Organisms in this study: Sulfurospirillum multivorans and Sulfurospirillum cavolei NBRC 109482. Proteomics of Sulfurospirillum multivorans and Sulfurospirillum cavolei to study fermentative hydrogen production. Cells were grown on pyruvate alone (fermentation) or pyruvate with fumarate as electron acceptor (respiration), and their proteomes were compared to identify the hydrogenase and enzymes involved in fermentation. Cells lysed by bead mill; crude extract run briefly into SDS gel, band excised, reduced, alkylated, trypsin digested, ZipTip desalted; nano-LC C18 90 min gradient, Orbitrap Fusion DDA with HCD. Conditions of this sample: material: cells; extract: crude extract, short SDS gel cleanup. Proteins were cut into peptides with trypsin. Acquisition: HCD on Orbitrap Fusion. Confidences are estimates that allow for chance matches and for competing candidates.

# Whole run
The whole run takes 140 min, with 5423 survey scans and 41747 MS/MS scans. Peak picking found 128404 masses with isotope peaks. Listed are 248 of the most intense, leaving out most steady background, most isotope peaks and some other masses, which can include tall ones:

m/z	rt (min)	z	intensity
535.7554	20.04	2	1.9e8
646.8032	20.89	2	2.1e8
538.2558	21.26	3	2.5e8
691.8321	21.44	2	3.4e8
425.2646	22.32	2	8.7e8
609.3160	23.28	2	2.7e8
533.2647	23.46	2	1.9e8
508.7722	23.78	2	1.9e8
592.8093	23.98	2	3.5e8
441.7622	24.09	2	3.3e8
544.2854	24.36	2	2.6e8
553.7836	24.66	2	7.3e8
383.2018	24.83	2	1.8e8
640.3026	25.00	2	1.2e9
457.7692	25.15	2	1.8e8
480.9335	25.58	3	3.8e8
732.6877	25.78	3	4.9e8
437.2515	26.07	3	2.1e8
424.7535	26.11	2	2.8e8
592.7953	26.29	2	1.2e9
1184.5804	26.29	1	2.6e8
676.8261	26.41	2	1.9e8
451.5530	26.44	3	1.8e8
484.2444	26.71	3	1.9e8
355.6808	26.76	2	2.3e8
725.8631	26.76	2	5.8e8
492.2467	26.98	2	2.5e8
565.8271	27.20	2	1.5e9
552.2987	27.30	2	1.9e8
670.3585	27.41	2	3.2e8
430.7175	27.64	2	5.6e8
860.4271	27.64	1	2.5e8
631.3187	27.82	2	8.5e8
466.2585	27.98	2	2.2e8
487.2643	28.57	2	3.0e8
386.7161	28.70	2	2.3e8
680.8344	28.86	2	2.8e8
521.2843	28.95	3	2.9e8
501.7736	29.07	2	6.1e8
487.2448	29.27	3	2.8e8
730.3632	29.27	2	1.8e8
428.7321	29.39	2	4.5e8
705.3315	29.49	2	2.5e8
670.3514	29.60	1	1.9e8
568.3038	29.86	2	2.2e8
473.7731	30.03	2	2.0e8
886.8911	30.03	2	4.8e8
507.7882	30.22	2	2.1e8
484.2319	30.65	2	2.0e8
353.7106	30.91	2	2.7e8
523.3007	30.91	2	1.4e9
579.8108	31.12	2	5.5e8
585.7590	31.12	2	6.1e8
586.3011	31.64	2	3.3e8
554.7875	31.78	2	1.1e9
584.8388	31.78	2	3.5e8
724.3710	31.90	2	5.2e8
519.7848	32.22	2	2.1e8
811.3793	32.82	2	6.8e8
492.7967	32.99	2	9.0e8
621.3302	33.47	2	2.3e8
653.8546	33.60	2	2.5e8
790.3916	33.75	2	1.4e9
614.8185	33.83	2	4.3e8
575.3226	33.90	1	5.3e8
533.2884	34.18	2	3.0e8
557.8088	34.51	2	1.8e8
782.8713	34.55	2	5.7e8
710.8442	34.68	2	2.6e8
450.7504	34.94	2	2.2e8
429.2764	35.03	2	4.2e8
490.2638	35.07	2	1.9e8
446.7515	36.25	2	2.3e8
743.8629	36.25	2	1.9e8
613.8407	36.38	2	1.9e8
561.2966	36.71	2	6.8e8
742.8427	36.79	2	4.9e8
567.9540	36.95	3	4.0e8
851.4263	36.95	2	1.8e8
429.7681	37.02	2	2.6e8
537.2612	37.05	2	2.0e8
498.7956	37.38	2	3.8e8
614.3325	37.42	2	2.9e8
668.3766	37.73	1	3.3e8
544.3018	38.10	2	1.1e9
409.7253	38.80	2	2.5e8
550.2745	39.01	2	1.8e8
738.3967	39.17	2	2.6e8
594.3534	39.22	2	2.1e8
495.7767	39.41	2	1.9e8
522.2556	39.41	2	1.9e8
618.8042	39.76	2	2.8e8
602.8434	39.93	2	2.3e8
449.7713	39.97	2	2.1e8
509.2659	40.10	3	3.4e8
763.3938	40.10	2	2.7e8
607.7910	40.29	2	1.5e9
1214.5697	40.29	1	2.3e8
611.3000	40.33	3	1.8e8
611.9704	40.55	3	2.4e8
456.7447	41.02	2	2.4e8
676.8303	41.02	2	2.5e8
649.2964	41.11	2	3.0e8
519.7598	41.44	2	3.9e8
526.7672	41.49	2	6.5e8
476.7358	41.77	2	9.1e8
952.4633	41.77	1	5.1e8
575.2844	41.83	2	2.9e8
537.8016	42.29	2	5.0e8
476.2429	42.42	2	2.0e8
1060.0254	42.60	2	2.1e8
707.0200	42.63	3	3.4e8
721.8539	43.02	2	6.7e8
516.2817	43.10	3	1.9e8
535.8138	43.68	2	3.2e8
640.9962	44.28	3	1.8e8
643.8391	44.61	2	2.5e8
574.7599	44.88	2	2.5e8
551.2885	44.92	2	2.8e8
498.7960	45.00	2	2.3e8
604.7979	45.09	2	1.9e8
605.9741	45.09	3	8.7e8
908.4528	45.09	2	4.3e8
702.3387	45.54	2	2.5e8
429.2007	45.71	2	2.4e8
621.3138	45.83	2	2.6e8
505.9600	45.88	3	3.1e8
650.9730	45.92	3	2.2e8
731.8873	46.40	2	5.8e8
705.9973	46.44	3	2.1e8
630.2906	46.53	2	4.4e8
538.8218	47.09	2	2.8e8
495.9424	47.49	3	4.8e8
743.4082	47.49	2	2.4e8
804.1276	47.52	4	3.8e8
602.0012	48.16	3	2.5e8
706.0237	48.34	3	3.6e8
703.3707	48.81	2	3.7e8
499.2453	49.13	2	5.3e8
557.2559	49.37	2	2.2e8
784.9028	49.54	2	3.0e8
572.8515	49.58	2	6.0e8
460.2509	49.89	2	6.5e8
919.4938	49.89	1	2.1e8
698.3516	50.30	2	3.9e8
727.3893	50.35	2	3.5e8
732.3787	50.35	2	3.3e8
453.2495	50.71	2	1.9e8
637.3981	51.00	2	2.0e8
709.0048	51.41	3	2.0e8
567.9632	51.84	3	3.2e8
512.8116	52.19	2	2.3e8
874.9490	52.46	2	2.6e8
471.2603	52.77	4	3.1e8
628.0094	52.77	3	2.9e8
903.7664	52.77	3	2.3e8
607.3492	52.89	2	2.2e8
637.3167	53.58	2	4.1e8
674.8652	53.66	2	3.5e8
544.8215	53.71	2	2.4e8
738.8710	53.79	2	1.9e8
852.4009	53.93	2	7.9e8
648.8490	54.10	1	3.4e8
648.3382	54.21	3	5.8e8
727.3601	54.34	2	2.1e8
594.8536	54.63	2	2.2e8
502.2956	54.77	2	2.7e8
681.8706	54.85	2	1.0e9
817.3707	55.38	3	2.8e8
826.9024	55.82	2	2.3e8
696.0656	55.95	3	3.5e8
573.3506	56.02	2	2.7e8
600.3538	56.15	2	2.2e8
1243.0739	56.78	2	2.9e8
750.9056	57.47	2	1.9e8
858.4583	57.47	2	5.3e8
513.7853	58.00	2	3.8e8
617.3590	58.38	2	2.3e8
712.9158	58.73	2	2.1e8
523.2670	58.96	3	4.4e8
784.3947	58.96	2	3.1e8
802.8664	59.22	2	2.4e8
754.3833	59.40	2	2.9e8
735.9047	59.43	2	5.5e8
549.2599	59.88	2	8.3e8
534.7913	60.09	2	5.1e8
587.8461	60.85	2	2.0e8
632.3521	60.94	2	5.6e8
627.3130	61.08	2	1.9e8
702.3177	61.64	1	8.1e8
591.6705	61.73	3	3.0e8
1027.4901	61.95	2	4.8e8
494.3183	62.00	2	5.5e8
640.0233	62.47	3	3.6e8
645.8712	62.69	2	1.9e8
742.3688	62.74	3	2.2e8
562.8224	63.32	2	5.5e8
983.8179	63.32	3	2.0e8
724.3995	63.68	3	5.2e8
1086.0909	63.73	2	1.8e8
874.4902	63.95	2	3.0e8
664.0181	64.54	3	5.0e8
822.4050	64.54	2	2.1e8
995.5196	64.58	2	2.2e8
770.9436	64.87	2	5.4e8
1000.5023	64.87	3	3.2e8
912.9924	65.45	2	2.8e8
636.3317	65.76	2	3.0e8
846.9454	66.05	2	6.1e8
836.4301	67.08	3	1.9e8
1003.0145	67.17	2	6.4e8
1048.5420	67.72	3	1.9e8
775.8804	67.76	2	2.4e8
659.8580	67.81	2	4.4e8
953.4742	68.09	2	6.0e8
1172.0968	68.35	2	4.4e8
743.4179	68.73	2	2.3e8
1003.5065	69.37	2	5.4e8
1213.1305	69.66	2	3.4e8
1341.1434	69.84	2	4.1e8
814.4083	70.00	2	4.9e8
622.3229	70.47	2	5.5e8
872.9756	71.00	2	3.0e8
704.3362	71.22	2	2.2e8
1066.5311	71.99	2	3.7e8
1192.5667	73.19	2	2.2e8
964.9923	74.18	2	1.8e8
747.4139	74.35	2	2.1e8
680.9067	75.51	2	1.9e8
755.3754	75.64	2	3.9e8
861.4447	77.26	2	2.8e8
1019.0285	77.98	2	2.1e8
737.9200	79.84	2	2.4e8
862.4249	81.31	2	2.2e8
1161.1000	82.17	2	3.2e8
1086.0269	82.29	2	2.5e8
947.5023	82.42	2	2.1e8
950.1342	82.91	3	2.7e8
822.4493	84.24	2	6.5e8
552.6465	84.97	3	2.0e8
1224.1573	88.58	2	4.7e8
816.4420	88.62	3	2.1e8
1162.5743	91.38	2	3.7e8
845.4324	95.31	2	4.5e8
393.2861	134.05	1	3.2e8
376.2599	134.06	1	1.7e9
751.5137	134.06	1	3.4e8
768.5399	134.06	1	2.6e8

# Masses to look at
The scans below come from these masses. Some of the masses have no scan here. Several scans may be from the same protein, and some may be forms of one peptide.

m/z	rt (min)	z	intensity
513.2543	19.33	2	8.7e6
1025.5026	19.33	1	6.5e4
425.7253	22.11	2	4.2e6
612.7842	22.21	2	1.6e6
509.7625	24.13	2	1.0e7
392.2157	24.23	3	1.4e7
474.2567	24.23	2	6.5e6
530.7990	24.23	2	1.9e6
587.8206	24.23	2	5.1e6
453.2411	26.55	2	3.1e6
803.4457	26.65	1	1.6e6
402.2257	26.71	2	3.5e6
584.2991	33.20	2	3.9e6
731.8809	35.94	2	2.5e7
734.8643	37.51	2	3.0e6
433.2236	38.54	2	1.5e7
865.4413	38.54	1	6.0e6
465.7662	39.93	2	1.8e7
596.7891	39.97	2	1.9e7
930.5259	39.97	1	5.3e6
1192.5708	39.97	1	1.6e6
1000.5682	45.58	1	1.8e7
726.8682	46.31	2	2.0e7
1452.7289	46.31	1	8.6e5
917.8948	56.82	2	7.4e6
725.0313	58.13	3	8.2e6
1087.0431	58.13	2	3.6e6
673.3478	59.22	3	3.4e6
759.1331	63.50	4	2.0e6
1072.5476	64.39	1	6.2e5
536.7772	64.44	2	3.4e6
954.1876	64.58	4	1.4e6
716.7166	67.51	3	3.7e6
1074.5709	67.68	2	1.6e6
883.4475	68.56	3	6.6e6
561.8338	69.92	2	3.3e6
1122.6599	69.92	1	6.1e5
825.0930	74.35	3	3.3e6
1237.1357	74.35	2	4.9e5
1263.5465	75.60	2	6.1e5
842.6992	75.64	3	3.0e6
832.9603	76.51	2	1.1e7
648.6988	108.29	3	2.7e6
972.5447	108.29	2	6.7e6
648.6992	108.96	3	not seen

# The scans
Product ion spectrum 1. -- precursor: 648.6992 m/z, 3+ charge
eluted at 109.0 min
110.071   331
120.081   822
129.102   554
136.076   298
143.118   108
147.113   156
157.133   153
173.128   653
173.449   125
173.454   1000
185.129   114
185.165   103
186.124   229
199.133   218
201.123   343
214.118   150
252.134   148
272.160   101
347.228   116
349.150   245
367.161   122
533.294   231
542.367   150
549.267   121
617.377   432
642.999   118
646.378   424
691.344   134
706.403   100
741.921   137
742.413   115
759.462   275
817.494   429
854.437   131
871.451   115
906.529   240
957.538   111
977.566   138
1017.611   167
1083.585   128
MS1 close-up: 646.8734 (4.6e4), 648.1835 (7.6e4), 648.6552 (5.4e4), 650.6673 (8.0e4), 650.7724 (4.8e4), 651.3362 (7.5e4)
Best hit: LNANQALELAFLIADSLK (confidence 0.90)
Ion assignments: 120.081 immonium F, 129.102 y1-H2O, 147.113 y1, 347.228 y3, 533.294 y5, 646.378 y6, 759.462 y7, 854.437 b8, 906.529 y8, 977.566 y9

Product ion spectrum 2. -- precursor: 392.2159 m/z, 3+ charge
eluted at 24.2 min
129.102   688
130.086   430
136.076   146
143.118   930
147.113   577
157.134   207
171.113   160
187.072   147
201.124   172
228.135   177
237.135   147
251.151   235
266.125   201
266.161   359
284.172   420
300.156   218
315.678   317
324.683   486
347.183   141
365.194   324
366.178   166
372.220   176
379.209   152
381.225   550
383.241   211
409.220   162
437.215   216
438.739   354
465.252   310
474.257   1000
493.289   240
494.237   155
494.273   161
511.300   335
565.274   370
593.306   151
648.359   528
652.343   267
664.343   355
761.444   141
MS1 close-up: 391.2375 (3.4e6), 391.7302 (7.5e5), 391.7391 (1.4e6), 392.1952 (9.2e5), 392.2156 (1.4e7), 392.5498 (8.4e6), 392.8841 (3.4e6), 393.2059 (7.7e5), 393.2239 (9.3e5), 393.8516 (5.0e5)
Best hit: GGLADLHQVHK (confidence 0.99)
Ion assignments: 129.102 y1-H2O, 130.086 y1-NH3, 143.118 int(GL-CO), 147.113 y1, 171.113 int(GL), 187.072 int(AD), 228.135 b3, 237.135 int(VH), 251.151 int(LH), 266.125 int(HQ), 266.161 y2-H2O, 284.172 y2, 300.156 int(LAD), 324.683 y5++, 365.194 int(HQV), 366.178 int(DLH), 379.209 int(LHQ), 381.225 y6++, 383.241 y3, 437.215 int(ADLH), 438.739 y7++, 465.252 y8-H2O++, 474.257 y8++, 493.289 y4-H2O, 494.237 int(DLHQ), 494.273 y4-NH3, 511.300 y4, 648.359 y5, 664.343 b7, 761.444 y6

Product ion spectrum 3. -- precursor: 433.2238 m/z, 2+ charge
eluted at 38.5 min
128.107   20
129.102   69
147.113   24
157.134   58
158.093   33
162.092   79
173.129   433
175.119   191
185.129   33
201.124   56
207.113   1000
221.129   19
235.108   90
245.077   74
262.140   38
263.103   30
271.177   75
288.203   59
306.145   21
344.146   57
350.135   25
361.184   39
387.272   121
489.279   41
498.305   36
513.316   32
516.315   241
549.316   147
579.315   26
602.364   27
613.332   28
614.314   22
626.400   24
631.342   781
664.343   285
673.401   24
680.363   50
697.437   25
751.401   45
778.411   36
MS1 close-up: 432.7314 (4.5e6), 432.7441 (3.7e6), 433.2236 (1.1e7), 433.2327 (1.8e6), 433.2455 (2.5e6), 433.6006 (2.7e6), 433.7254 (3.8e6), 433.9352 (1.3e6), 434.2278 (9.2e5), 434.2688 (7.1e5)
Best hit: SFDEVLR (confidence 0.99)
Ion assignments: 158.093 y1-NH3, 175.119 y1, 207.113 a2, 235.108 b2, 245.077 int(DE), 263.103 int(FD), 271.177 y2-NH3, 288.203 y2, 344.146 int(DEV), 350.135 b3, 387.272 y3, 498.305 y4-H2O, 516.315 y4, 613.332 y5-H2O, 614.314 y5-NH3, 631.342 y5, 778.411 y6

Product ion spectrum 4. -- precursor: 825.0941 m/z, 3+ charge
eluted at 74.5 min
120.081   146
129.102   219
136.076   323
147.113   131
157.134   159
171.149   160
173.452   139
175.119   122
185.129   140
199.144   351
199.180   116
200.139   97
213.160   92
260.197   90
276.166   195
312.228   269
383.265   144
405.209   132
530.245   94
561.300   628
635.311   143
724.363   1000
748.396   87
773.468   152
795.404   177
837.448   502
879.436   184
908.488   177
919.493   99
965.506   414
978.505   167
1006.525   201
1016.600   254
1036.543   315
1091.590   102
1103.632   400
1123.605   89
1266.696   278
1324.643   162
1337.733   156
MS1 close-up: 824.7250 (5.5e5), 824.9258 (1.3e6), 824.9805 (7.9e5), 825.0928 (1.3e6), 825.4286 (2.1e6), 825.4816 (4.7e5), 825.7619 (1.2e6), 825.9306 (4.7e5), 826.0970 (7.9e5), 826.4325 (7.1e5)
Best hit: YKEQFVIVDSDLAQLYGVETR (confidence 0.99)
Ion assignments: 120.081 immonium F, 136.076 immonium Y, 157.134 int(LA-CO), 175.119 y1, 185.129 int(LA), 213.160 int(VI), 276.166 y2, 312.228 int(VIV), 405.209 y3, 561.300 y5, 724.363 y6, 795.404 b6, 837.448 y7, 908.488 b7, 965.506 y8, 1036.543 y9, 1324.643 b11

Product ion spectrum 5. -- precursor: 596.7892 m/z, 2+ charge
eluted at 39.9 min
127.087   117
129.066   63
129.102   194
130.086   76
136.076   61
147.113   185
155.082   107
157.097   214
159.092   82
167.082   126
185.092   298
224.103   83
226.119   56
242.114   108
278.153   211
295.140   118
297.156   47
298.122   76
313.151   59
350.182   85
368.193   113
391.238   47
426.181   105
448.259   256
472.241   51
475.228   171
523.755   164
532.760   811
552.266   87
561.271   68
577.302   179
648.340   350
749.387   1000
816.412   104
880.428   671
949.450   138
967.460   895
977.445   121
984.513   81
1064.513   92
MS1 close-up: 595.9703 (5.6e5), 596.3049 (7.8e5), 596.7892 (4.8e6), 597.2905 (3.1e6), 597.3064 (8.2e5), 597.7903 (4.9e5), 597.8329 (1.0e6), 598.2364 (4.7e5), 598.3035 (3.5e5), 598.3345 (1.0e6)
Best hit: AGPSMTAEGLMK (confidence 0.99)
Ion assignments: 127.087 int(GP-CO), 129.066 b2, 129.102 y1-H2O, 130.086 y1-NH3, 147.113 y1, 155.082 int(GP), 157.097 int(PS-CO), 167.082 int(PS-H2O), 185.092 int(PS), 224.103 int(GPS-H2O), 226.119 b3, 242.114 int(GPS), 278.153 y2, 295.140 b4-H2O, 313.151 b4, 391.238 y3, 426.181 b5-H2O, 448.259 y4, 475.228 y9-H2O++, 523.755 y10-H2O++, 532.760 y10++, 552.266 y11-H2O++, 561.271 y11++, 577.302 y5, 648.340 y6, 749.387 y7, 880.428 y8, 949.450 y9-H2O, 967.460 y9, 1064.513 y10

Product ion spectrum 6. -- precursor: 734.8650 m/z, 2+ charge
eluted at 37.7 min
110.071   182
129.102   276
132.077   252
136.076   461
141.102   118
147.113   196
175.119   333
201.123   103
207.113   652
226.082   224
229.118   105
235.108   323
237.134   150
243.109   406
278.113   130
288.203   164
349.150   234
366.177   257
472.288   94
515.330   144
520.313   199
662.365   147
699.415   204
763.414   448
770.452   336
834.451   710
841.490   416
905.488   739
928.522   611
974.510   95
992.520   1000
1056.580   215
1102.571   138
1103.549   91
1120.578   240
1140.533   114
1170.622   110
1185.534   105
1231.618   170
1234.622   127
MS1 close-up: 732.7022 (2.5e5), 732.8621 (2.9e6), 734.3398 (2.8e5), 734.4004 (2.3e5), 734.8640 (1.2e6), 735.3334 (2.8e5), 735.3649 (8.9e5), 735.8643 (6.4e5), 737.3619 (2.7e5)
Best hit: AYNQSAATM(ox)NLLR (confidence 0.99)
Ion assignments: 136.076 immonium Y, 175.119 y1, 207.113 a2, 235.108 b2, 243.109 int(NQ), 278.113 int(YN), 288.203 y2, 349.150 b3, 515.330 y4, 662.365 y5, 699.415 y6-CH4SO, 763.414 y6, 770.452 y7-CH4SO, 834.451 y7, 841.490 y8-CH4SO, 905.488 y8, 928.522 y9-CH4SO, 974.510 y9-H2O, 992.520 y9, 1056.580 y10-CH4SO, 1102.571 y10-H2O, 1103.549 y10-NH3, 1120.578 y10, 1170.622 y11-CH4SO, 1234.622 y11

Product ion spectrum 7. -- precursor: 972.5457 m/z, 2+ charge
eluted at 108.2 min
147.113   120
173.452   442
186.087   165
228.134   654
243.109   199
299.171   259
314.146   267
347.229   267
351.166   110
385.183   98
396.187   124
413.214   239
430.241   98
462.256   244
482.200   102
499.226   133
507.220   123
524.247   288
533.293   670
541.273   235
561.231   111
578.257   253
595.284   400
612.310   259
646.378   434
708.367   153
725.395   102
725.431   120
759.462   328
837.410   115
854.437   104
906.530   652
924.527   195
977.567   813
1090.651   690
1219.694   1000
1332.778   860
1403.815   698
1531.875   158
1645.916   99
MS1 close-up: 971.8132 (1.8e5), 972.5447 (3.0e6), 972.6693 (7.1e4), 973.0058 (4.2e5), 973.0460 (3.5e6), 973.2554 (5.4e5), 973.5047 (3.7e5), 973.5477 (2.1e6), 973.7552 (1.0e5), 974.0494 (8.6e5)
Same neutral mass as scan 1, at another charge. Shared peaks include scan 1's b8, y1, y3, y5, y6, y7, y8 and y9.
Best hit: LNANQALELAFLIADSLK (confidence 0.99)
Ion assignments: 147.113 y1, 186.087 int(NA), 228.134 b2, 243.109 int(NQ), 299.171 b3, 314.146 int(ANQ), 347.229 y3, 385.183 int(ANQA), 396.187 b4-NH3, 413.214 b4, 462.256 y4, 524.247 b5-NH3, 533.293 y5, 541.273 b5, 595.284 b6-NH3, 612.310 b6, 646.378 y6, 708.367 b7-NH3, 725.395 b7, 759.462 y7, 837.410 b8-NH3, 854.437 b8, 906.530 y8, 977.567 y9, 1090.651 y10, 1219.694 y11, 1332.778 y12, 1403.815 y13, 1531.875 y14, 1645.916 y15

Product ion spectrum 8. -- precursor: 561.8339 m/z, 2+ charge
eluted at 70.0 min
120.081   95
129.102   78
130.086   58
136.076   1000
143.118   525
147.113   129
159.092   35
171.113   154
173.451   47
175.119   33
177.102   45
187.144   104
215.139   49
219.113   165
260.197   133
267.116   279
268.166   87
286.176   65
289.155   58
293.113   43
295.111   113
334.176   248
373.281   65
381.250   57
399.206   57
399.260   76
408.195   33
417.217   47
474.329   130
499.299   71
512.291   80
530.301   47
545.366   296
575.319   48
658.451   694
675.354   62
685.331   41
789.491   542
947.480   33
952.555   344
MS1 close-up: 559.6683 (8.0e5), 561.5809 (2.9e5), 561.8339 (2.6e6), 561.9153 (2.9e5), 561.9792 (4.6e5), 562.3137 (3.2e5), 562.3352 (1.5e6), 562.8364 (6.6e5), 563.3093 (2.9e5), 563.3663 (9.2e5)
Best hit: GLYMLATIIK (confidence 0.99)
Ion assignments: 129.102 y1-H2O, 130.086 y1-NH3, 136.076 immonium Y, 143.118 a2, 147.113 y1, 171.113 b2, 187.144 int(TI-CO), 215.139 int(TI), 260.197 y2, 267.116 int(YM-CO), 268.166 int(LAT-H2O), 286.176 int(LAT), 295.111 int(YM), 334.176 b3, 373.281 y3, 399.260 int(LATI), 408.195 int(LYM), 417.217 int(MLAT), 474.329 y4, 545.366 y5, 658.451 y6, 789.491 y7, 952.555 y8

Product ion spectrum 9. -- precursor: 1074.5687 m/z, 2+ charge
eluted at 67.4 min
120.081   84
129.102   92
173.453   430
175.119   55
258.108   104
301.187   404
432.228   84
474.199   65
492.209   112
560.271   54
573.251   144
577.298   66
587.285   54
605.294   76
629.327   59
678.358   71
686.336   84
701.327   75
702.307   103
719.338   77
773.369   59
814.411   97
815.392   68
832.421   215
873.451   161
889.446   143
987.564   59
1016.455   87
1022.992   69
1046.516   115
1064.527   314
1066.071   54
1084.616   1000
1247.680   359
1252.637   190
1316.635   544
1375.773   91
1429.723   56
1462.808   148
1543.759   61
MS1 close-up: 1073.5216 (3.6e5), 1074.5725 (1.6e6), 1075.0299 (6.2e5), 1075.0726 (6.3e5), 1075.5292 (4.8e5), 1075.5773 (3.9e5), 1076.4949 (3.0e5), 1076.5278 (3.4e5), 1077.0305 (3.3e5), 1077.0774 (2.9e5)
Best hit: SVEQELSKYPPLVFAGEVR (confidence 0.99)
Ion assignments: 120.081 immonium F, 175.119 y1, 258.108 int(EQ), 573.251 b5, 678.358 y6, 686.336 b6, 773.369 b7, 873.451 b16++, 987.564 y9, 1046.516 b9-H2O, 1064.527 b9, 1084.616 y10, 1247.680 y11, 1375.773 y12, 1462.808 y13
Apparently also in the isolation window: TGFGEINLPAM(ox)QPGSSIMPGK (2+), giving 301.187 y3, 432.228 y4, 492.209 b5, 605.294 b6, 719.338 b7, 832.421 b8, 1316.635 y13, 1429.723 y14, 1543.759 y15

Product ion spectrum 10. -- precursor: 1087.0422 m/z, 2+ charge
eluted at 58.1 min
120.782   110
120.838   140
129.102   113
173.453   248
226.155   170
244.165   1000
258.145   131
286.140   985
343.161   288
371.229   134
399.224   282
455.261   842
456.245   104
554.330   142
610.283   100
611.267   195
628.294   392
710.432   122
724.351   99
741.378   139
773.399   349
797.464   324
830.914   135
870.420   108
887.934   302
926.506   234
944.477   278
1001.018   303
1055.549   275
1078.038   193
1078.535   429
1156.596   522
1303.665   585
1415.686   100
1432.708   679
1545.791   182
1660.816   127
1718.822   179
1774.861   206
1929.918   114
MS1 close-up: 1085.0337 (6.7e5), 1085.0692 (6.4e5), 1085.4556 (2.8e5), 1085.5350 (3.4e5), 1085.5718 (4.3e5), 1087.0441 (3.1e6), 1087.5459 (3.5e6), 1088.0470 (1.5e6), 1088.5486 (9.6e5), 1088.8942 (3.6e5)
Best hit: GDIINDIEFTEESRVPNPK (confidence 0.99)
Ion assignments: 129.102 y1-H2O, 226.155 y2-H2O, 244.165 y2, 258.145 a3, 286.140 b3, 343.161 int(IND), 371.229 a4, 399.224 b4, 455.261 y4, 456.245 int(DIIN), 554.330 y5, 610.283 b6-H2O, 611.267 b6-NH3, 628.294 b6, 710.432 y6, 724.351 b7-NH3, 741.378 b7, 773.399 y13++, 797.464 y7, 830.914 y14++, 870.420 b8, 887.934 y15++, 926.506 y8, 944.477 y16++, 1001.018 y17++, 1055.549 y9, 1078.038 p-H2O++, 1078.535 p-NH3++, 1156.596 y10, 1303.665 y11, 1415.686 y12-NH3, 1432.708 y12, 1545.791 y13, 1660.816 y14, 1718.822 b15, 1774.861 y15, 1929.918 b17

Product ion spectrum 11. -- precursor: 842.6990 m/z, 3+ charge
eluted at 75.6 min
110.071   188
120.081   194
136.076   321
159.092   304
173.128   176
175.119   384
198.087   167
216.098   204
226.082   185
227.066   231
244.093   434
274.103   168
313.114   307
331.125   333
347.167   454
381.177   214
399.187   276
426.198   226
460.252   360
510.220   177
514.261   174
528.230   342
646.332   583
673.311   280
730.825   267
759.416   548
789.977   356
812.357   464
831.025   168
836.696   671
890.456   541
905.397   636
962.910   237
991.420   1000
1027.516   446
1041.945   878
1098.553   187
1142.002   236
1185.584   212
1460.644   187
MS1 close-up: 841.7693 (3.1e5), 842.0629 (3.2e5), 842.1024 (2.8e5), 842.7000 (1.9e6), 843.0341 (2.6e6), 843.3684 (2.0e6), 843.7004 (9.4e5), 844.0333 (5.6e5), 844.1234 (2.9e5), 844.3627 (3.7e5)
Best hit: QDSLTGDWYDC(cam)SAHMLWIGDR (confidence 0.99)
Ion assignments: 110.071 immonium H, 136.076 immonium Y, 159.092 immonium W, 175.119 y1, 216.098 a2, 226.082 b2-H2O, 227.066 b2-NH3, 244.093 b2, 274.103 int(TGD), 313.114 b3-H2O, 331.125 b3, 347.167 y3, 426.198 b4-H2O, 460.252 y4, 514.261 y8++, 528.230 b5-NH3, 646.332 y5, 673.311 y11++, 730.825 y12++, 759.416 y6, 812.357 y13++, 836.696 p-H2O+++, 890.456 y7, 905.397 y14++, 962.910 y15++, 991.420 y16++, 1027.516 y8, 1041.945 y17++, 1098.553 y9, 1142.002 y19++, 1185.584 y10, 1460.644 y12

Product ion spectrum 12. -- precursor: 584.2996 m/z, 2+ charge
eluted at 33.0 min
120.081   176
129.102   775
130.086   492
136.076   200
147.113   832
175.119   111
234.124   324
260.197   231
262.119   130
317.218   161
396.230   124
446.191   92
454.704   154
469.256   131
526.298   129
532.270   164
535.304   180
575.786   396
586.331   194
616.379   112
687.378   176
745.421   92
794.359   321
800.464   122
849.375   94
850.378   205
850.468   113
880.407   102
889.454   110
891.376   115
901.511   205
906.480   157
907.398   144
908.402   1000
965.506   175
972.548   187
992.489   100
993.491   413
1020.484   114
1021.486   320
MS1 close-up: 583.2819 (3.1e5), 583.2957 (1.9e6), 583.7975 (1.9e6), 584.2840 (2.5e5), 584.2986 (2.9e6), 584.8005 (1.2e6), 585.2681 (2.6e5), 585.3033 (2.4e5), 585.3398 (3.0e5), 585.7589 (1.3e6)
Best hit: NFDRFNNLK (confidence 0.99)
Ion assignments: 120.081 immonium F, 129.102 y1-H2O, 130.086 y1-NH3, 147.113 y1, 234.124 a2, 260.197 y2, 262.119 b2, 396.230 y6++, 446.191 b7-NH3++, 454.704 b7++, 575.786 p-NH3++, 794.359 b6, 880.407 a7, 889.454 y7-NH3, 891.376 b7-NH3, 906.480 y7, 908.402 b7, 993.491 a8, 1021.486 b8
Apparently also in the isolation window: VPATITPQSVR (2+), giving 175.119 y1, 586.331 y5, 687.378 y6, 800.464 y7, 901.511 y8, 972.548 y9

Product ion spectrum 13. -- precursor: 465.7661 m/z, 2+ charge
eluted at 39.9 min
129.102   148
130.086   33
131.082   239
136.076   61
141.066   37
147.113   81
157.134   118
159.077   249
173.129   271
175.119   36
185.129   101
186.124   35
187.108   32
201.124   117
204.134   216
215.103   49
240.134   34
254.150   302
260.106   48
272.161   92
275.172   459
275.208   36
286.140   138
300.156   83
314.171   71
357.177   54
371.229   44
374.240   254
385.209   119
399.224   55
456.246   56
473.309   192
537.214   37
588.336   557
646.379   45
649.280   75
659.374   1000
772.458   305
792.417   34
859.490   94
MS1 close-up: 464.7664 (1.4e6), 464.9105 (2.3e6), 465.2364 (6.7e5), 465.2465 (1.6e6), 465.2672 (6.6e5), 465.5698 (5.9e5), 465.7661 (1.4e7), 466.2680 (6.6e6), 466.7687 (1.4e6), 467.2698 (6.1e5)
Best hit: ASLADVVAGK (confidence 0.99)
Ion assignments: 129.102 y1-H2O, 130.086 y1-NH3, 131.082 a2, 141.066 b2-H2O, 147.113 y1, 157.134 int(LA-CO), 159.077 b2, 173.129 int(SL-CO), 185.129 int(LA), 186.124 y2-H2O, 187.108 y2-NH3, 201.124 int(SL), 204.134 y2, 215.103 int(DV), 254.150 b3-H2O, 272.161 b3, 275.172 y3, 286.140 int(ADV), 300.156 int(LAD), 314.171 int(DVV), 374.240 y4, 385.209 int(ADVV), 399.224 int(LADV), 473.309 y5, 588.336 y6, 659.374 y7, 772.458 y8, 859.490 y9

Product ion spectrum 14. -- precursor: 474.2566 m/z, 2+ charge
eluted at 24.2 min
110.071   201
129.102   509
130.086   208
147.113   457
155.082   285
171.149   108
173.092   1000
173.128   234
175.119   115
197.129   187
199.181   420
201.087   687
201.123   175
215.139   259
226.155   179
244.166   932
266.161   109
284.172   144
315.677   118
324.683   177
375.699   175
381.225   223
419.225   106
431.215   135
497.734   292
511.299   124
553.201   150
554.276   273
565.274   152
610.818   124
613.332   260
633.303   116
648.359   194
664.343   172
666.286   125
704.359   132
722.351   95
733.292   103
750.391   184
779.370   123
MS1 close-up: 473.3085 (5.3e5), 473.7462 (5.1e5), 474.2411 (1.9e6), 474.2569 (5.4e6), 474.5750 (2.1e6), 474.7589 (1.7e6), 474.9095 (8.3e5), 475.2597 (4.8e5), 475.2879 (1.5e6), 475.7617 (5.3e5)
Against scan 2, this peptide measures about 227.13 Da lighter. The two peak together, so the shorter may have broken off the longer in the ion source. Recurring here: scan 2's y1, y2, y4, y5, y5++ and y6++.
Best hit: ADLHQVHK (confidence 0.99)
Ion assignments: 110.071 immonium H, 129.102 y1-H2O, 130.086 y1-NH3, 147.113 y1, 266.161 y2-H2O, 284.172 y2, 324.683 y5++, 381.225 y6++, 511.299 y4, 565.274 b5, 648.359 y5, 664.343 b6

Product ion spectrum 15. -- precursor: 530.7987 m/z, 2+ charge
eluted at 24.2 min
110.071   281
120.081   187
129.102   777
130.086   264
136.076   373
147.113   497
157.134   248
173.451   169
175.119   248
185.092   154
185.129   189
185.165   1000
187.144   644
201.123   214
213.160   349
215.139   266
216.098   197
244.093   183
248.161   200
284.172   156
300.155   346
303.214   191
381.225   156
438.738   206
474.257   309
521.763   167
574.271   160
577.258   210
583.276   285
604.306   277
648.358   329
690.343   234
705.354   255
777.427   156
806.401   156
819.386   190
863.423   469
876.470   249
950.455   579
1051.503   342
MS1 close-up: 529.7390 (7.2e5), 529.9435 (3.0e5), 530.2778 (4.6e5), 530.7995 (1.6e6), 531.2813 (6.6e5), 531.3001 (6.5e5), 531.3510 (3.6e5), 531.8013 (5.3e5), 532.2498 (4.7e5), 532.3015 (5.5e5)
Relative to scan 14, this peptide measures about 113.08 Da heavier. The two peak together, so the shorter may have broken off the longer in the ion source. The peaks in common include that scan's y1, y2, y5 and y6++. Shifted by that mass: that scan's b6 to 777.427 (b7 here).
Best hit: LADLHQVHK (confidence 0.99)
Ion assignments: 110.071 immonium H, 129.102 y1-H2O, 130.086 y1-NH3, 147.113 y1, 157.134 a2, 185.129 b2, 284.172 y2, 300.155 b3, 381.225 y6++, 438.738 y7++, 474.257 y8++, 648.358 y5, 777.427 b7, 876.470 y7

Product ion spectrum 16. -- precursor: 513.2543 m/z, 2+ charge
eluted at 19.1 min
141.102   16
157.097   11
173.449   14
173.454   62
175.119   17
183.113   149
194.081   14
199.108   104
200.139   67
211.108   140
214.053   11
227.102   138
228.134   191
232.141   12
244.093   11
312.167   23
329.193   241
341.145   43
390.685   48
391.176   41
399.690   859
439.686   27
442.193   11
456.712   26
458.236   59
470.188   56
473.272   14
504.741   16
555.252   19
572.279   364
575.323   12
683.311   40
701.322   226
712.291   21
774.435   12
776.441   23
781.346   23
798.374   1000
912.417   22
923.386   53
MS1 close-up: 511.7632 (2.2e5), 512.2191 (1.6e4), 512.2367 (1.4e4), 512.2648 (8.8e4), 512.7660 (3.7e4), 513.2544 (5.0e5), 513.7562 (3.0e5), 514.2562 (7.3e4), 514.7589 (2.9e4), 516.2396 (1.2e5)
Best hit: LNPENEPGR (confidence 0.99)
Ion assignments: 175.119 y1, 199.108 int(PE-CO), 200.139 a2, 211.108 b2-NH3, 227.102 int(PE), 228.134 b2, 232.141 y2, 244.093 int(EN), 312.167 y3-NH3, 329.193 y3, 341.145 int(NPE), 390.685 y7-H2O++, 391.176 y7-NH3++, 399.690 y7++, 456.712 y8++, 458.236 y4, 470.188 int(PENE), 504.741 p-NH3++, 555.252 y5-NH3, 572.279 y5, 683.311 y6-H2O, 701.322 y6, 781.346 y7-NH3, 798.374 y7, 912.417 y8

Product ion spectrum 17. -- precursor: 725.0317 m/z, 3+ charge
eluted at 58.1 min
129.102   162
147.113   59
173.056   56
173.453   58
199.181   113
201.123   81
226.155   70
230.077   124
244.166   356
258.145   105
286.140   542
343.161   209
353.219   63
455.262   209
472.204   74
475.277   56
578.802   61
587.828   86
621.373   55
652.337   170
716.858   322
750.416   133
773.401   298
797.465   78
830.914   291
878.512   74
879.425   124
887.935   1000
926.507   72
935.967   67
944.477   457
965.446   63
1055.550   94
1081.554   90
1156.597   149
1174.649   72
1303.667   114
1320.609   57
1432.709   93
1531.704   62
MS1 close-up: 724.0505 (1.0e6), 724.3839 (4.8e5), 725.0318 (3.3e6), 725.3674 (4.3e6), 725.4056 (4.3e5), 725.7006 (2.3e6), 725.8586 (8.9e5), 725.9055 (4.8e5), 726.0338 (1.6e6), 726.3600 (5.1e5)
Same neutral mass as scan 10, in a different charge state and at about the same time. Recurring here: that scan's y9, y10, y11, y12, y13++, y14++, y15++ and y16++.
Best hit: GDIINDIEFTEESRVPNPK (confidence 0.99)
Ion assignments: 129.102 y1-H2O, 147.113 y1, 173.056 b2, 226.155 y2-H2O, 230.077 int(ND), 244.166 y2, 258.145 a3, 286.140 b3, 343.161 int(IND), 455.262 y4, 472.204 int(NDIE), 578.802 y10++, 652.337 y11++, 716.858 y12++, 773.401 y13++, 797.465 y7, 830.914 y14++, 879.425 y15-NH3++, 887.935 y15++, 926.507 y8, 935.967 y16-NH3++, 944.477 y16++, 1055.550 y9, 1156.597 y10, 1303.667 y11, 1432.709 y12

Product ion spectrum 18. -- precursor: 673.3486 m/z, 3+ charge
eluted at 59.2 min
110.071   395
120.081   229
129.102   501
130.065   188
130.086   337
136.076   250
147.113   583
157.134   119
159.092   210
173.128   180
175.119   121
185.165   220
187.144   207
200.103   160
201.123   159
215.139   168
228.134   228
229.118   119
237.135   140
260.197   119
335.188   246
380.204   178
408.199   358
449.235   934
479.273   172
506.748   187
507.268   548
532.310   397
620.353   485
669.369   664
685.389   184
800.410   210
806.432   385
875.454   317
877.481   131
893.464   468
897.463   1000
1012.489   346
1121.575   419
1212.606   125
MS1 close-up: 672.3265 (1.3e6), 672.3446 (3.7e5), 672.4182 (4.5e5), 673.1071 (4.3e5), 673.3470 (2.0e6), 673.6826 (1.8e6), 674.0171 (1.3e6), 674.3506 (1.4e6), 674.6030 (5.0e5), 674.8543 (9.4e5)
Best hit: AAGAHVLWSIDPMHGNTIK (confidence 0.99)
Ion assignments: 110.071 immonium H, 129.102 y1-H2O, 130.086 y1-NH3, 147.113 y1, 159.092 immonium W, 173.128 int(SI-CO), 187.144 int(TI-CO), 200.103 b3, 201.123 int(SI), 215.139 int(TI), 229.118 int(ID), 237.135 int(HV), 260.197 y2, 335.188 y6++, 380.204 a5, 408.199 b5, 449.235 y8++, 479.273 a6, 506.748 y9++, 507.268 b6, 532.310 y5, 620.353 b7, 669.369 y6, 800.410 y7, 806.432 b8, 875.454 b9-H2O, 893.464 b9, 897.463 y8, 1012.489 y9, 1121.575 b11, 1212.606 y11

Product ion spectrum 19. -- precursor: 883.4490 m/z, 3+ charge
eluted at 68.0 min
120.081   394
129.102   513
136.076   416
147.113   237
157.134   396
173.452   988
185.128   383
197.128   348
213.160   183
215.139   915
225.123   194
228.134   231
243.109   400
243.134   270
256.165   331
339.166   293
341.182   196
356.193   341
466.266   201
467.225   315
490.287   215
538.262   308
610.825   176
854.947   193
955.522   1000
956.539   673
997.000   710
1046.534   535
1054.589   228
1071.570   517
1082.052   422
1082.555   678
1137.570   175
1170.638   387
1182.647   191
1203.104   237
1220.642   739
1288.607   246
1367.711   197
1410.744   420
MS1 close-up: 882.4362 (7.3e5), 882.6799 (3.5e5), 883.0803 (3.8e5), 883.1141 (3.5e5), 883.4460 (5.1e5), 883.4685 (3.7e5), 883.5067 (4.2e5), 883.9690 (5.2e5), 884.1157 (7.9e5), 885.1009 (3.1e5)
Best hit: EINQAVGNNPDKFPDEYIIELTK via the M+1 peak (confidence 0.90)
Ion assignments: 120.081 immonium F, 129.102 y1-H2O, 136.076 immonium Y, 147.113 y1, 215.139 a2, 225.123 b2-H2O, 228.134 int(IN), 243.109 int(NQ), 243.134 b2, 339.166 b3-H2O, 341.182 int(PDK), 356.193 int(INQ), 467.225 b4-H2O, 490.287 y4, 538.262 b5-H2O, 610.825 y10++, 997.000 y17++, 1046.534 y18++, 1082.052 y19++, 1082.555 y19++ iso1, 1137.570 y20-NH3++, 1203.104 y21++, 1220.642 y10, 1367.711 y11

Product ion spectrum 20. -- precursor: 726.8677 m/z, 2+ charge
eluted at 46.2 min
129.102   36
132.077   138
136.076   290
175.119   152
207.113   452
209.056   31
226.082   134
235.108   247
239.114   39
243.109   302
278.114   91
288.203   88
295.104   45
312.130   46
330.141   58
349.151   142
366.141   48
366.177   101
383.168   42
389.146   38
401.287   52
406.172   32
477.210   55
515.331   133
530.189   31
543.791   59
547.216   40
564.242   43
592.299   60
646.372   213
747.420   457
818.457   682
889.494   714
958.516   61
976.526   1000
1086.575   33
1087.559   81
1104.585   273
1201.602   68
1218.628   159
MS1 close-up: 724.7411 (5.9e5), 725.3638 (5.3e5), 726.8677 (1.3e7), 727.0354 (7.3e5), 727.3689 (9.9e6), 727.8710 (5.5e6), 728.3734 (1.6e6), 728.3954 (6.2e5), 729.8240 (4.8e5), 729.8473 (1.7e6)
Against scan 6, this peptide measures about 15.99 Da lighter. The peaks in common include that scan's b2, b3, y1, y2 and y4. Shifted by that mass: that scan's y5 to 646.372, y6 to 747.420, y7 to 818.457, y8 to 889.494, y9 to 976.526.
Best hit: AYNQSAATMNLLR (confidence 0.99)
Ion assignments: 136.076 immonium Y, 175.119 y1, 207.113 a2, 235.108 b2, 243.109 int(NQ), 278.114 int(YN), 288.203 y2, 312.130 int(NQS-H2O), 330.141 int(NQS), 349.151 b3, 401.287 y3, 406.172 int(YNQ), 477.210 b4, 515.331 y4, 543.791 y10-H2O++, 547.216 b5-NH3, 564.242 b5, 646.372 y5, 747.420 y6, 818.457 y7, 889.494 y8, 958.516 y9-H2O, 976.526 y9, 1086.575 y10-H2O, 1087.559 y10-NH3, 1104.585 y10, 1201.602 y11-NH3, 1218.628 y11

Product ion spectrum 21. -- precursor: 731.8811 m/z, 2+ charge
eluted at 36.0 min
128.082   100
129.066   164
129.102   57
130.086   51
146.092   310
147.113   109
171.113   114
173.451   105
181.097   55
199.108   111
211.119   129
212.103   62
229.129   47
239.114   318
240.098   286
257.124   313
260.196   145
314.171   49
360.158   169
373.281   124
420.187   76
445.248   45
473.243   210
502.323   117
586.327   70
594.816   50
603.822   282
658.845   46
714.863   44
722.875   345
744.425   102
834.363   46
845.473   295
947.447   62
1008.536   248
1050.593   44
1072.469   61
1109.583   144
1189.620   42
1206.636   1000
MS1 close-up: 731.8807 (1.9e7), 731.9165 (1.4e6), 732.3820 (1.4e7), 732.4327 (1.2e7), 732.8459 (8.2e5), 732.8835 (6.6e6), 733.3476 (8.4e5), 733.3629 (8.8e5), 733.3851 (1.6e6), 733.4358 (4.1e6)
Best hit: QQPTYTNQELLK (confidence 0.99)
Ion assignments: 129.102 y1-H2O, 130.086 y1-NH3, 147.113 y1, 171.113 int(PT-CO), 181.097 int(PT-H2O), 199.108 int(PT), 229.129 a2, 239.114 b2-H2O, 240.098 b2-NH3, 257.124 b2, 260.196 y2, 373.281 y3, 502.323 y4, 594.816 y10-H2O++, 603.822 y10++, 658.845 y11-H2O++, 722.875 p-H2O++, 744.425 y6, 845.473 y7, 1008.536 y8, 1072.469 b9-H2O, 1109.583 y9, 1189.620 y10-NH3, 1206.636 y10

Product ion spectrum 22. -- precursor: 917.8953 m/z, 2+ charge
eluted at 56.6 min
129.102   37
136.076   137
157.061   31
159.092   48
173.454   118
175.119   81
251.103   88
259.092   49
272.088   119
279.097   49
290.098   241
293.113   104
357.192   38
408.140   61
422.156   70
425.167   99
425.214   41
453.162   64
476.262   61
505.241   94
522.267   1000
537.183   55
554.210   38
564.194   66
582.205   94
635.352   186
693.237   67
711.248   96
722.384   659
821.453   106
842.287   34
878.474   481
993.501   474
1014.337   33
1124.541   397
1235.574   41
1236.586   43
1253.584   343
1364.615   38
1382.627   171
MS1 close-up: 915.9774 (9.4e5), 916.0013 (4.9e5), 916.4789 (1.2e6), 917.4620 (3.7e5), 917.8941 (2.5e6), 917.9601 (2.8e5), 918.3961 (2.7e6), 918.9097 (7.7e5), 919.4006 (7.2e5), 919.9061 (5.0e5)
Best hit: SSDYEEMDGVSLPSYR (confidence 0.99)
Ion assignments: 136.076 immonium Y, 157.061 b2-H2O, 175.119 y1, 251.103 int(SY), 259.092 int(EE), 272.088 b3-H2O, 279.097 int(DY), 290.098 b3, 293.113 int(YE), 408.140 int(DYE), 422.156 int(YEE), 425.167 a4, 425.214 y3, 453.162 b4, 505.241 y4-NH3, 522.267 y4, 537.183 int(DYEE), 554.210 a5, 564.194 b5-H2O, 582.205 b5, 635.352 y5, 693.237 b6-H2O, 711.248 b6, 722.384 y6, 821.453 y7, 842.287 b7, 878.474 y8, 993.501 y9, 1014.337 b9, 1124.541 y10, 1235.574 y11-H2O, 1236.586 y11-H2O iso1, 1253.584 y11, 1364.615 y12-H2O, 1382.627 y12

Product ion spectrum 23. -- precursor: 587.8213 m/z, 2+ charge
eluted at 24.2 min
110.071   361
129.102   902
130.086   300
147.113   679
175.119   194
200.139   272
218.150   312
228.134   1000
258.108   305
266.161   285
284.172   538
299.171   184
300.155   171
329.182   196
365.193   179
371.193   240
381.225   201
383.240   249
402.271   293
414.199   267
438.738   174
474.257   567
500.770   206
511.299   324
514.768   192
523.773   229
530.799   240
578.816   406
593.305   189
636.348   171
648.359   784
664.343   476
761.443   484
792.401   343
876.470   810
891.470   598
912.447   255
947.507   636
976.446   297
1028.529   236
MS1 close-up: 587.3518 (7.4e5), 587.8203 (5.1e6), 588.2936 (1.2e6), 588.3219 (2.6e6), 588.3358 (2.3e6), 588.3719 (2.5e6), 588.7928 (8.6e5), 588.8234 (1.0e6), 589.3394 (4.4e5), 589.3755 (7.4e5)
Same neutral mass as scan 2, at another charge and at about the same time. The peaks in common include that scan's y2, y3, y4, y5, y6, y6++, y7++ and y8++.
Best hit: GGLADLHQVHK (confidence 0.99)
Ion assignments: 110.071 immonium H, 129.102 y1-H2O, 130.086 y1-NH3, 147.113 y1, 200.139 a3, 228.134 b3, 266.161 y2-H2O, 284.172 y2, 299.171 b4, 300.155 int(LAD), 365.193 int(HQV), 381.225 y6++, 383.240 y3, 414.199 b5, 438.738 y7++, 474.257 y8++, 511.299 y4, 514.768 b10++, 530.799 y9++, 578.816 p-H2O++, 636.348 a7, 648.359 y5, 664.343 b7, 761.443 y6, 792.401 b8, 876.470 y7, 891.470 b9, 947.507 y8, 1028.529 b10

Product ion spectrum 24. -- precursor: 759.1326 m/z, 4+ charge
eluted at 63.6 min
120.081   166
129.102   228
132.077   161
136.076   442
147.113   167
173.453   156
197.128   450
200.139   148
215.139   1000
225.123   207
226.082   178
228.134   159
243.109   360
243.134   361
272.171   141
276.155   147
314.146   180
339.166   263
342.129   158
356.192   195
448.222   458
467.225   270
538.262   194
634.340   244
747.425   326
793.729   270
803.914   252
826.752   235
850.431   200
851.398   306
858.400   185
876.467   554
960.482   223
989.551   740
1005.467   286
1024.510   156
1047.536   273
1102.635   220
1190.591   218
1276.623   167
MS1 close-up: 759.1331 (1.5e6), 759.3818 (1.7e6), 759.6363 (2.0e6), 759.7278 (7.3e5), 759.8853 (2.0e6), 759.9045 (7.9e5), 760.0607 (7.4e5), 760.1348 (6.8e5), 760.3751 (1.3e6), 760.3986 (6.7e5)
Best hit: EINQAVGNNPDKFPDEYIIELTKEEK (confidence 0.99)
Ion assignments: 120.081 immonium F, 129.102 y1-H2O, 136.076 immonium Y, 147.113 y1, 200.139 int(IN-CO), 215.139 a2, 225.123 b2-H2O, 228.134 int(IN), 243.109 int(NQ), 243.134 b2, 276.155 y2, 314.146 int(NQA), 339.166 b3-H2O, 342.129 int(PDE), 356.192 int(INQ), 467.225 b4-H2O, 538.262 b5-H2O, 634.340 y5, 747.425 y6, 793.729 y20+++, 803.914 y13++, 826.752 y21+++, 850.431 y22+++, 876.467 y7, 989.551 y8, 1047.536 y17++, 1102.635 y9

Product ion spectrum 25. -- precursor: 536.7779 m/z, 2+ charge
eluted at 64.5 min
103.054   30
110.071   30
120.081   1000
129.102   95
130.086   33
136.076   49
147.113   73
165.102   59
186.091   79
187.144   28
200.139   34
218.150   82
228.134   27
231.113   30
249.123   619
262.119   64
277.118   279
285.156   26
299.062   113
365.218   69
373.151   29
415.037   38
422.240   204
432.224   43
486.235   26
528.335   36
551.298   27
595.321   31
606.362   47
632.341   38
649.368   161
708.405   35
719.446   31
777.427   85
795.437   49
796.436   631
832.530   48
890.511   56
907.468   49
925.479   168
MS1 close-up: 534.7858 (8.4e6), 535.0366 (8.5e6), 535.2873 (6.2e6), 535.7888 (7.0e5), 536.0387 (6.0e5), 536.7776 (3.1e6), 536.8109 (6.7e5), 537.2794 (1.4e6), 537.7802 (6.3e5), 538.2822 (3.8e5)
Best hit: FEFNLGFAK (confidence 0.99)
Ion assignments: 120.081 immonium F, 129.102 y1-H2O, 130.086 y1-NH3, 147.113 y1, 200.139 y2-H2O, 218.150 y2, 228.134 int(NL), 249.123 a2, 262.119 int(FN), 277.118 b2, 285.156 int(NLG), 365.218 y3, 422.240 y4, 432.224 int(FNLG), 632.341 y6-NH3, 649.368 y6, 796.436 y7, 907.468 y8-H2O, 925.479 y8

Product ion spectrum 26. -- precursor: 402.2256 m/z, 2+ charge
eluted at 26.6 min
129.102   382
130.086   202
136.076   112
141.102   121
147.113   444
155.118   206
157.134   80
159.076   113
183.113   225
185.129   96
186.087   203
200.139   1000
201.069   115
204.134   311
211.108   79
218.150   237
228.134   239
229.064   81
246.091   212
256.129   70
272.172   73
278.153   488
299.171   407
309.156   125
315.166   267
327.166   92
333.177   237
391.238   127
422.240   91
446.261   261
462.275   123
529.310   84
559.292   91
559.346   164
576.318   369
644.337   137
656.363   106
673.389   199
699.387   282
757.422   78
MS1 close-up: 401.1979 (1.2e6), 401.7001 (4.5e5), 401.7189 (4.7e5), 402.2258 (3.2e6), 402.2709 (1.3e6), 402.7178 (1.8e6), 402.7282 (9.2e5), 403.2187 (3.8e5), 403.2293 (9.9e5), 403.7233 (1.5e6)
Best hit: NINAIMK (confidence 0.99)
Ion assignments: 129.102 y1-H2O, 130.086 y1-NH3, 147.113 y1, 200.139 a2, 211.108 b2-NH3, 228.134 b2, 278.153 y2, 299.171 int(INA), 391.238 y3, 462.275 y4, 559.292 y5-NH3, 576.318 y5

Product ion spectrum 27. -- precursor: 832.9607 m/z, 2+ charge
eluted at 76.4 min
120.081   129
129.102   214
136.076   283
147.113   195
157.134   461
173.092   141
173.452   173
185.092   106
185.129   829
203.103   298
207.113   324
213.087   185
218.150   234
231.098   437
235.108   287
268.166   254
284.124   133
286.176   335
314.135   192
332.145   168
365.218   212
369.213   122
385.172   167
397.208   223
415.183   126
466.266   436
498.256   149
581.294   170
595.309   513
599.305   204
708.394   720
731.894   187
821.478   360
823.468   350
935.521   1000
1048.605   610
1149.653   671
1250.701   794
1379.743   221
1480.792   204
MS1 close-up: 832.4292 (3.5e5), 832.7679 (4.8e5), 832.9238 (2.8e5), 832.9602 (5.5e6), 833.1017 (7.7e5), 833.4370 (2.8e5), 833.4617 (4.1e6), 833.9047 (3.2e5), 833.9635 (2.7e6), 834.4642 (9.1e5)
Best hit: IATETTLNIIETFAK (confidence 0.99)
Ion assignments: 120.081 immonium F, 129.102 y1-H2O, 147.113 y1, 157.134 a2, 173.092 int(AT), 185.092 int(TT-H2O), 185.129 b2, 203.103 int(TT), 213.087 int(TE-H2O), 218.150 y2, 231.098 int(TE), 268.166 b3-H2O, 286.176 b3, 314.135 int(TET-H2O), 332.145 int(TET), 365.218 y3, 397.208 b4-H2O, 466.266 y4, 498.256 b5-H2O, 595.309 y5, 599.305 b6-H2O, 708.394 y6, 731.894 y13-H2O++, 821.478 y7, 935.521 y8, 1048.605 y9, 1149.653 y10, 1250.701 y11, 1379.743 y12, 1480.792 y13

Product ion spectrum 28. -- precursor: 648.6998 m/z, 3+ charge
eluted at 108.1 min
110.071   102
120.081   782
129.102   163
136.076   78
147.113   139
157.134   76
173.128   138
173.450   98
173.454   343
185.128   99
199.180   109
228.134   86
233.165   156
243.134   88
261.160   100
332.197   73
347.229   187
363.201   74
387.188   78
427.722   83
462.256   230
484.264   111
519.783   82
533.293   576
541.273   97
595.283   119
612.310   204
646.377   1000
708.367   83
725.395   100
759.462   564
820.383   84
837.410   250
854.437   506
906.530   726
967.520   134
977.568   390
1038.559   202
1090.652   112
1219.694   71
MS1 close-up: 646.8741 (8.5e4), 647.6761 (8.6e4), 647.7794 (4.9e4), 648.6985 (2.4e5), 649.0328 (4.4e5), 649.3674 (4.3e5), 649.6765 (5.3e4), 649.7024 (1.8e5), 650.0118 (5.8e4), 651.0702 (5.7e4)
The same neutral mass as scan 7, at another charge and at about the same time. Shared peaks include scan 7's y4, y5, y6, y7, y8, y9, y10 and y11.
Best hit: LNANQALELAFLIADSLK (confidence 0.99)
Ion assignments: 120.081 immonium F, 129.102 y1-H2O, 147.113 y1, 157.134 int(AL-CO), 185.128 int(AL), 228.134 b2, 233.165 int(FL-CO), 243.134 int(LE), 261.160 int(FL), 332.197 int(LAF), 347.229 y3, 387.188 int(IADS), 462.256 y4, 533.293 y5, 541.273 b5, 595.283 b6-NH3, 612.310 b6, 646.377 y6, 708.367 b7-NH3, 725.395 b7, 759.462 y7, 837.410 b8-NH3, 854.437 b8, 906.530 y8, 967.520 b9, 977.568 y9, 1038.559 b10, 1090.652 y10, 1219.694 y11

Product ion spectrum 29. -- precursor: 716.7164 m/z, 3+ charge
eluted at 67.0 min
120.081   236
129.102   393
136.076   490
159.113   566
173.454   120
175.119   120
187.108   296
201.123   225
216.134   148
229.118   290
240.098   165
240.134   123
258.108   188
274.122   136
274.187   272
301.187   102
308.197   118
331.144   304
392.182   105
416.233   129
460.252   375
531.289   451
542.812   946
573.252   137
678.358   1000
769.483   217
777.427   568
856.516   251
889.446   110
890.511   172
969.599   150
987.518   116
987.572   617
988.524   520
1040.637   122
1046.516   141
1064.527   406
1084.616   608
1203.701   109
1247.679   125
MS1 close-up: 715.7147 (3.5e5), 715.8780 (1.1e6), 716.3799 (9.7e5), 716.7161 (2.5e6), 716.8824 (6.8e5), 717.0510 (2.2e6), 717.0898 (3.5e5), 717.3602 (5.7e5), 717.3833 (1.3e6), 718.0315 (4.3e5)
The same neutral mass as scan 9, at another charge and at about the same time. Shared peaks include that scan's b5, b9, y1, y6, y9, y10 and y11.
Best hit: SVEQELSKYPPLVFAGEVR (confidence 0.99)
Ion assignments: 120.081 immonium F, 136.076 immonium Y, 159.113 a2, 175.119 y1, 187.108 b2, 201.123 int(LS), 216.134 int(SK), 229.118 int(VE), 240.098 int(EQ-H2O), 258.108 int(EQ), 274.187 y2, 308.197 int(PPL), 460.252 y4, 531.289 y5, 542.812 y10++, 573.252 b5, 678.358 y6, 777.427 y7, 890.511 y8, 987.518 b18++, 987.572 y9, 1046.516 b9-H2O, 1064.527 b9, 1084.616 y10, 1247.679 y11

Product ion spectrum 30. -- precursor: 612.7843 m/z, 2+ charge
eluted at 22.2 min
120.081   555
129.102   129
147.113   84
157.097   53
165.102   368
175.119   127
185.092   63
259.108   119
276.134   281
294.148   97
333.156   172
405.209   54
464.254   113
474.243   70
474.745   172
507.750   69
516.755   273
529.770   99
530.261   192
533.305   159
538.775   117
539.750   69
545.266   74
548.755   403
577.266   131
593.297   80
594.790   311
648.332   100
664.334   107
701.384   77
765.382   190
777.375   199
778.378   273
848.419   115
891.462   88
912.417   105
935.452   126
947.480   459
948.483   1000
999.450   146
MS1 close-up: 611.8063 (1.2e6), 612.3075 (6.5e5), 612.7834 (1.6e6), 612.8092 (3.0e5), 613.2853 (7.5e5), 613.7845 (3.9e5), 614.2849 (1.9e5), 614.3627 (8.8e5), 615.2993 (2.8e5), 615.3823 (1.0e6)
Compared with scan 5, this peptide measures about 31.99 Da heavier. Shared peaks include scan 5's y1. Moved by the same mass, divided by the ion's charge: scan 5's y8 to 912.417, y9 to 999.450, y10++ to 548.755, y11++ to 577.266.
Best hit: AGPSM(ox)TAEGLM(ox)K (confidence 0.99)
Ion assignments: 129.102 y1-H2O, 147.113 y1, 294.148 y2, 464.254 y4, 516.755 y10-CH4SO++, 539.750 y10-H2O++, 545.266 y11-CH4SO++, 548.755 y10++, 577.266 y11++, 593.297 y5, 664.334 y6, 701.384 y7-CH4SO, 765.382 y7, 848.419 y8-CH4SO, 912.417 y8, 935.452 y9-CH4SO, 999.450 y9
Apparently also in the isolation window: FQGIEDKTER (2+), giving 175.119 y1, 276.134 b2, 333.156 b3, 405.209 y3, 533.305 y4, 648.332 y5, 777.375 y6, 947.480 y8

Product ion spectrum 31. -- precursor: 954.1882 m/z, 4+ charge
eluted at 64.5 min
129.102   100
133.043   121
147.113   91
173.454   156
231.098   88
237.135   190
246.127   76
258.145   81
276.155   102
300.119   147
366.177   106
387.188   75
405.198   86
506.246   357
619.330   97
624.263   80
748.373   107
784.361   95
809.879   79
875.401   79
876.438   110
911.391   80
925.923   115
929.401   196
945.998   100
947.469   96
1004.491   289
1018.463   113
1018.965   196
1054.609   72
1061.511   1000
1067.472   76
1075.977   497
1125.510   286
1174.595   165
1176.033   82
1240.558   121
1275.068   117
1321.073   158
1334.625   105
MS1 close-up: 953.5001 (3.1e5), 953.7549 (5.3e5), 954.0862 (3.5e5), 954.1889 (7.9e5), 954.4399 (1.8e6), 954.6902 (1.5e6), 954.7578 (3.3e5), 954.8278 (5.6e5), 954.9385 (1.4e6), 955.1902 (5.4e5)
Best hit: VHEEEGTFPGGVHLEMTGQDVTEC(cam)IGGAQEITEEK (confidence 0.99)
Ion assignments: 129.102 y1-H2O, 133.043 immonium C(cam), 147.113 y1, 231.098 int(TE), 237.135 b2, 258.145 y2-H2O, 276.155 y2, 366.177 b3, 387.188 y3-H2O, 405.198 y3, 506.246 y4, 619.330 y5, 624.263 b5, 748.373 y6, 784.361 b22+++, 809.879 b15++, 875.401 b16++, 876.438 y7, 911.391 b8-H2O, 925.923 b17++, 929.401 b8, 947.469 y8, 1004.491 y9, 1018.463 b19++, 1018.965 b19++ iso1, 1061.511 y10, 1067.472 b20-NH3++, 1075.977 b20++, 1125.510 b21++, 1174.595 y11, 1176.033 b22++, 1240.558 b23++, 1334.625 y12

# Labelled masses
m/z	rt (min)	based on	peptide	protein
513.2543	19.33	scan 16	LNPENEPGR	aroH
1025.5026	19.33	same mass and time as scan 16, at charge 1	LNPENEPGR	aroH
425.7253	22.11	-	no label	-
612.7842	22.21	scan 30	AGPSM(ox)TAEGLM(ox)K	aroH
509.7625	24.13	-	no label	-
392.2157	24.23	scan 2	GGLADLHQVHK	aroH
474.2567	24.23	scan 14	ADLHQVHK	aroH
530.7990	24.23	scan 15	LADLHQVHK	aroH
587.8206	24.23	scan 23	GGLADLHQVHK	aroH
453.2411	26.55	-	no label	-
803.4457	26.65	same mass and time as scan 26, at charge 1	NINAIMK	KilA-N DNA-binding domain-containing protein (A0AA86AN97)
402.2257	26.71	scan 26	NINAIMK	KilA-N DNA-binding domain-containing protein (A0AA86AN97)
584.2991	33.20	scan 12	NFDRFNNLK	KilA-N DNA-binding domain-containing protein (A0AA86AN97)
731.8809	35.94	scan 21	QQPTYTNQELLK	aroH
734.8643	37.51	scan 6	AYNQSAATM(ox)NLLR	aroH
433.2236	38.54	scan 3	SFDEVLR	aroH
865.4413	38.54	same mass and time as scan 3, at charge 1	SFDEVLR	aroH
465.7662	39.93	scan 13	ASLADVVAGK	aroH
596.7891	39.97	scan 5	AGPSMTAEGLMK	aroH
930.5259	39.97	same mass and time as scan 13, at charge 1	ASLADVVAGK	aroH
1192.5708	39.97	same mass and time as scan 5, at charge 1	AGPSMTAEGLMK	aroH
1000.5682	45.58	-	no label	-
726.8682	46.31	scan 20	AYNQSAATMNLLR	aroH
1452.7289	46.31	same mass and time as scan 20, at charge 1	AYNQSAATMNLLR	aroH
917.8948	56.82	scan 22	SSDYEEMDGVSLPSYR	aroH
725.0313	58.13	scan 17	GDIINDIEFTEESRVPNPK	aroH
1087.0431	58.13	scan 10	GDIINDIEFTEESRVPNPK	aroH
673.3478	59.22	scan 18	AAGAHVLWSIDPMHGNTIK	aroH
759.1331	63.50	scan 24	EINQAVGNNPDKFPDEYIIELTKEEK	KilA-N DNA-binding domain-containing protein (A0AA86AN97)
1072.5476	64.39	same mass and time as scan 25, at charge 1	FEFNLGFAK	KilA-N DNA-binding domain-containing protein (A0AA86AN97)
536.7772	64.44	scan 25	FEFNLGFAK	KilA-N DNA-binding domain-containing protein (A0AA86AN97)
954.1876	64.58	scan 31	VHEEEGTFPGGVHLEMTGQDVTEC(cam)IGGAQEITEEK	aroH
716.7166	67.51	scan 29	SVEQELSKYPPLVFAGEVR	aroH
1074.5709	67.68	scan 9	SVEQELSKYPPLVFAGEVR	aroH
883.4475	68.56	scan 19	EINQAVGNNPDKFPDEYIIELTK via the M+1 peak	KilA-N DNA-binding domain-containing protein (A0AA86AN97)
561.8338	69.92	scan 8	GLYMLATIIK	KilA-N DNA-binding domain-containing protein (A0AA86AN97)
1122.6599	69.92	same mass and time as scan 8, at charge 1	GLYMLATIIK	KilA-N DNA-binding domain-containing protein (A0AA86AN97)
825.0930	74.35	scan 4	YKEQFVIVDSDLAQLYGVETR	KilA-N DNA-binding domain-containing protein (A0AA86AN97)
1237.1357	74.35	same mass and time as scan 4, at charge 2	YKEQFVIVDSDLAQLYGVETR	KilA-N DNA-binding domain-containing protein (A0AA86AN97)
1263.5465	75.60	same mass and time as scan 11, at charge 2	QDSLTGDWYDC(cam)SAHMLWIGDR	aroH
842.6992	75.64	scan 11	QDSLTGDWYDC(cam)SAHMLWIGDR	aroH
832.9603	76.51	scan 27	IATETTLNIIETFAK	KilA-N DNA-binding domain-containing protein (A0AA86AN97)
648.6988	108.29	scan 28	LNANQALELAFLIADSLK	aroH
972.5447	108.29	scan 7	LNANQALELAFLIADSLK	aroH
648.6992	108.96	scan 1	LNANQALELAFLIADSLK	aroH

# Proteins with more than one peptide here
- Scans 1, 2, 3, 5, 6, 7, 9, 10, 11, 13, 14, 15, 16, 17, 18, 20, 21, 22, 23, 28, 29, 30 and 31: 16 peptides of Phospho-2-dehydro-3-deoxyheptonate aldolase (aroH, A0AA86AMA8). These scans cover residues 16-46, 50-59, 117-151, 156-168, 173-183, 248-268, 291-302, 307-315, 340-358, 367-373, 381-415 and 428-445 of its 454 residues.
- Scans 4, 8, 12, 19, 24, 25, 26 and 27: 8 peptides of KilA-N DNA-binding domain-containing protein (SMUL_2559, A0AA86AN97). These scans cover residues 16-62, 68-76, 89-98, 101-115, 122-128 and 172-180 of its 190 residues.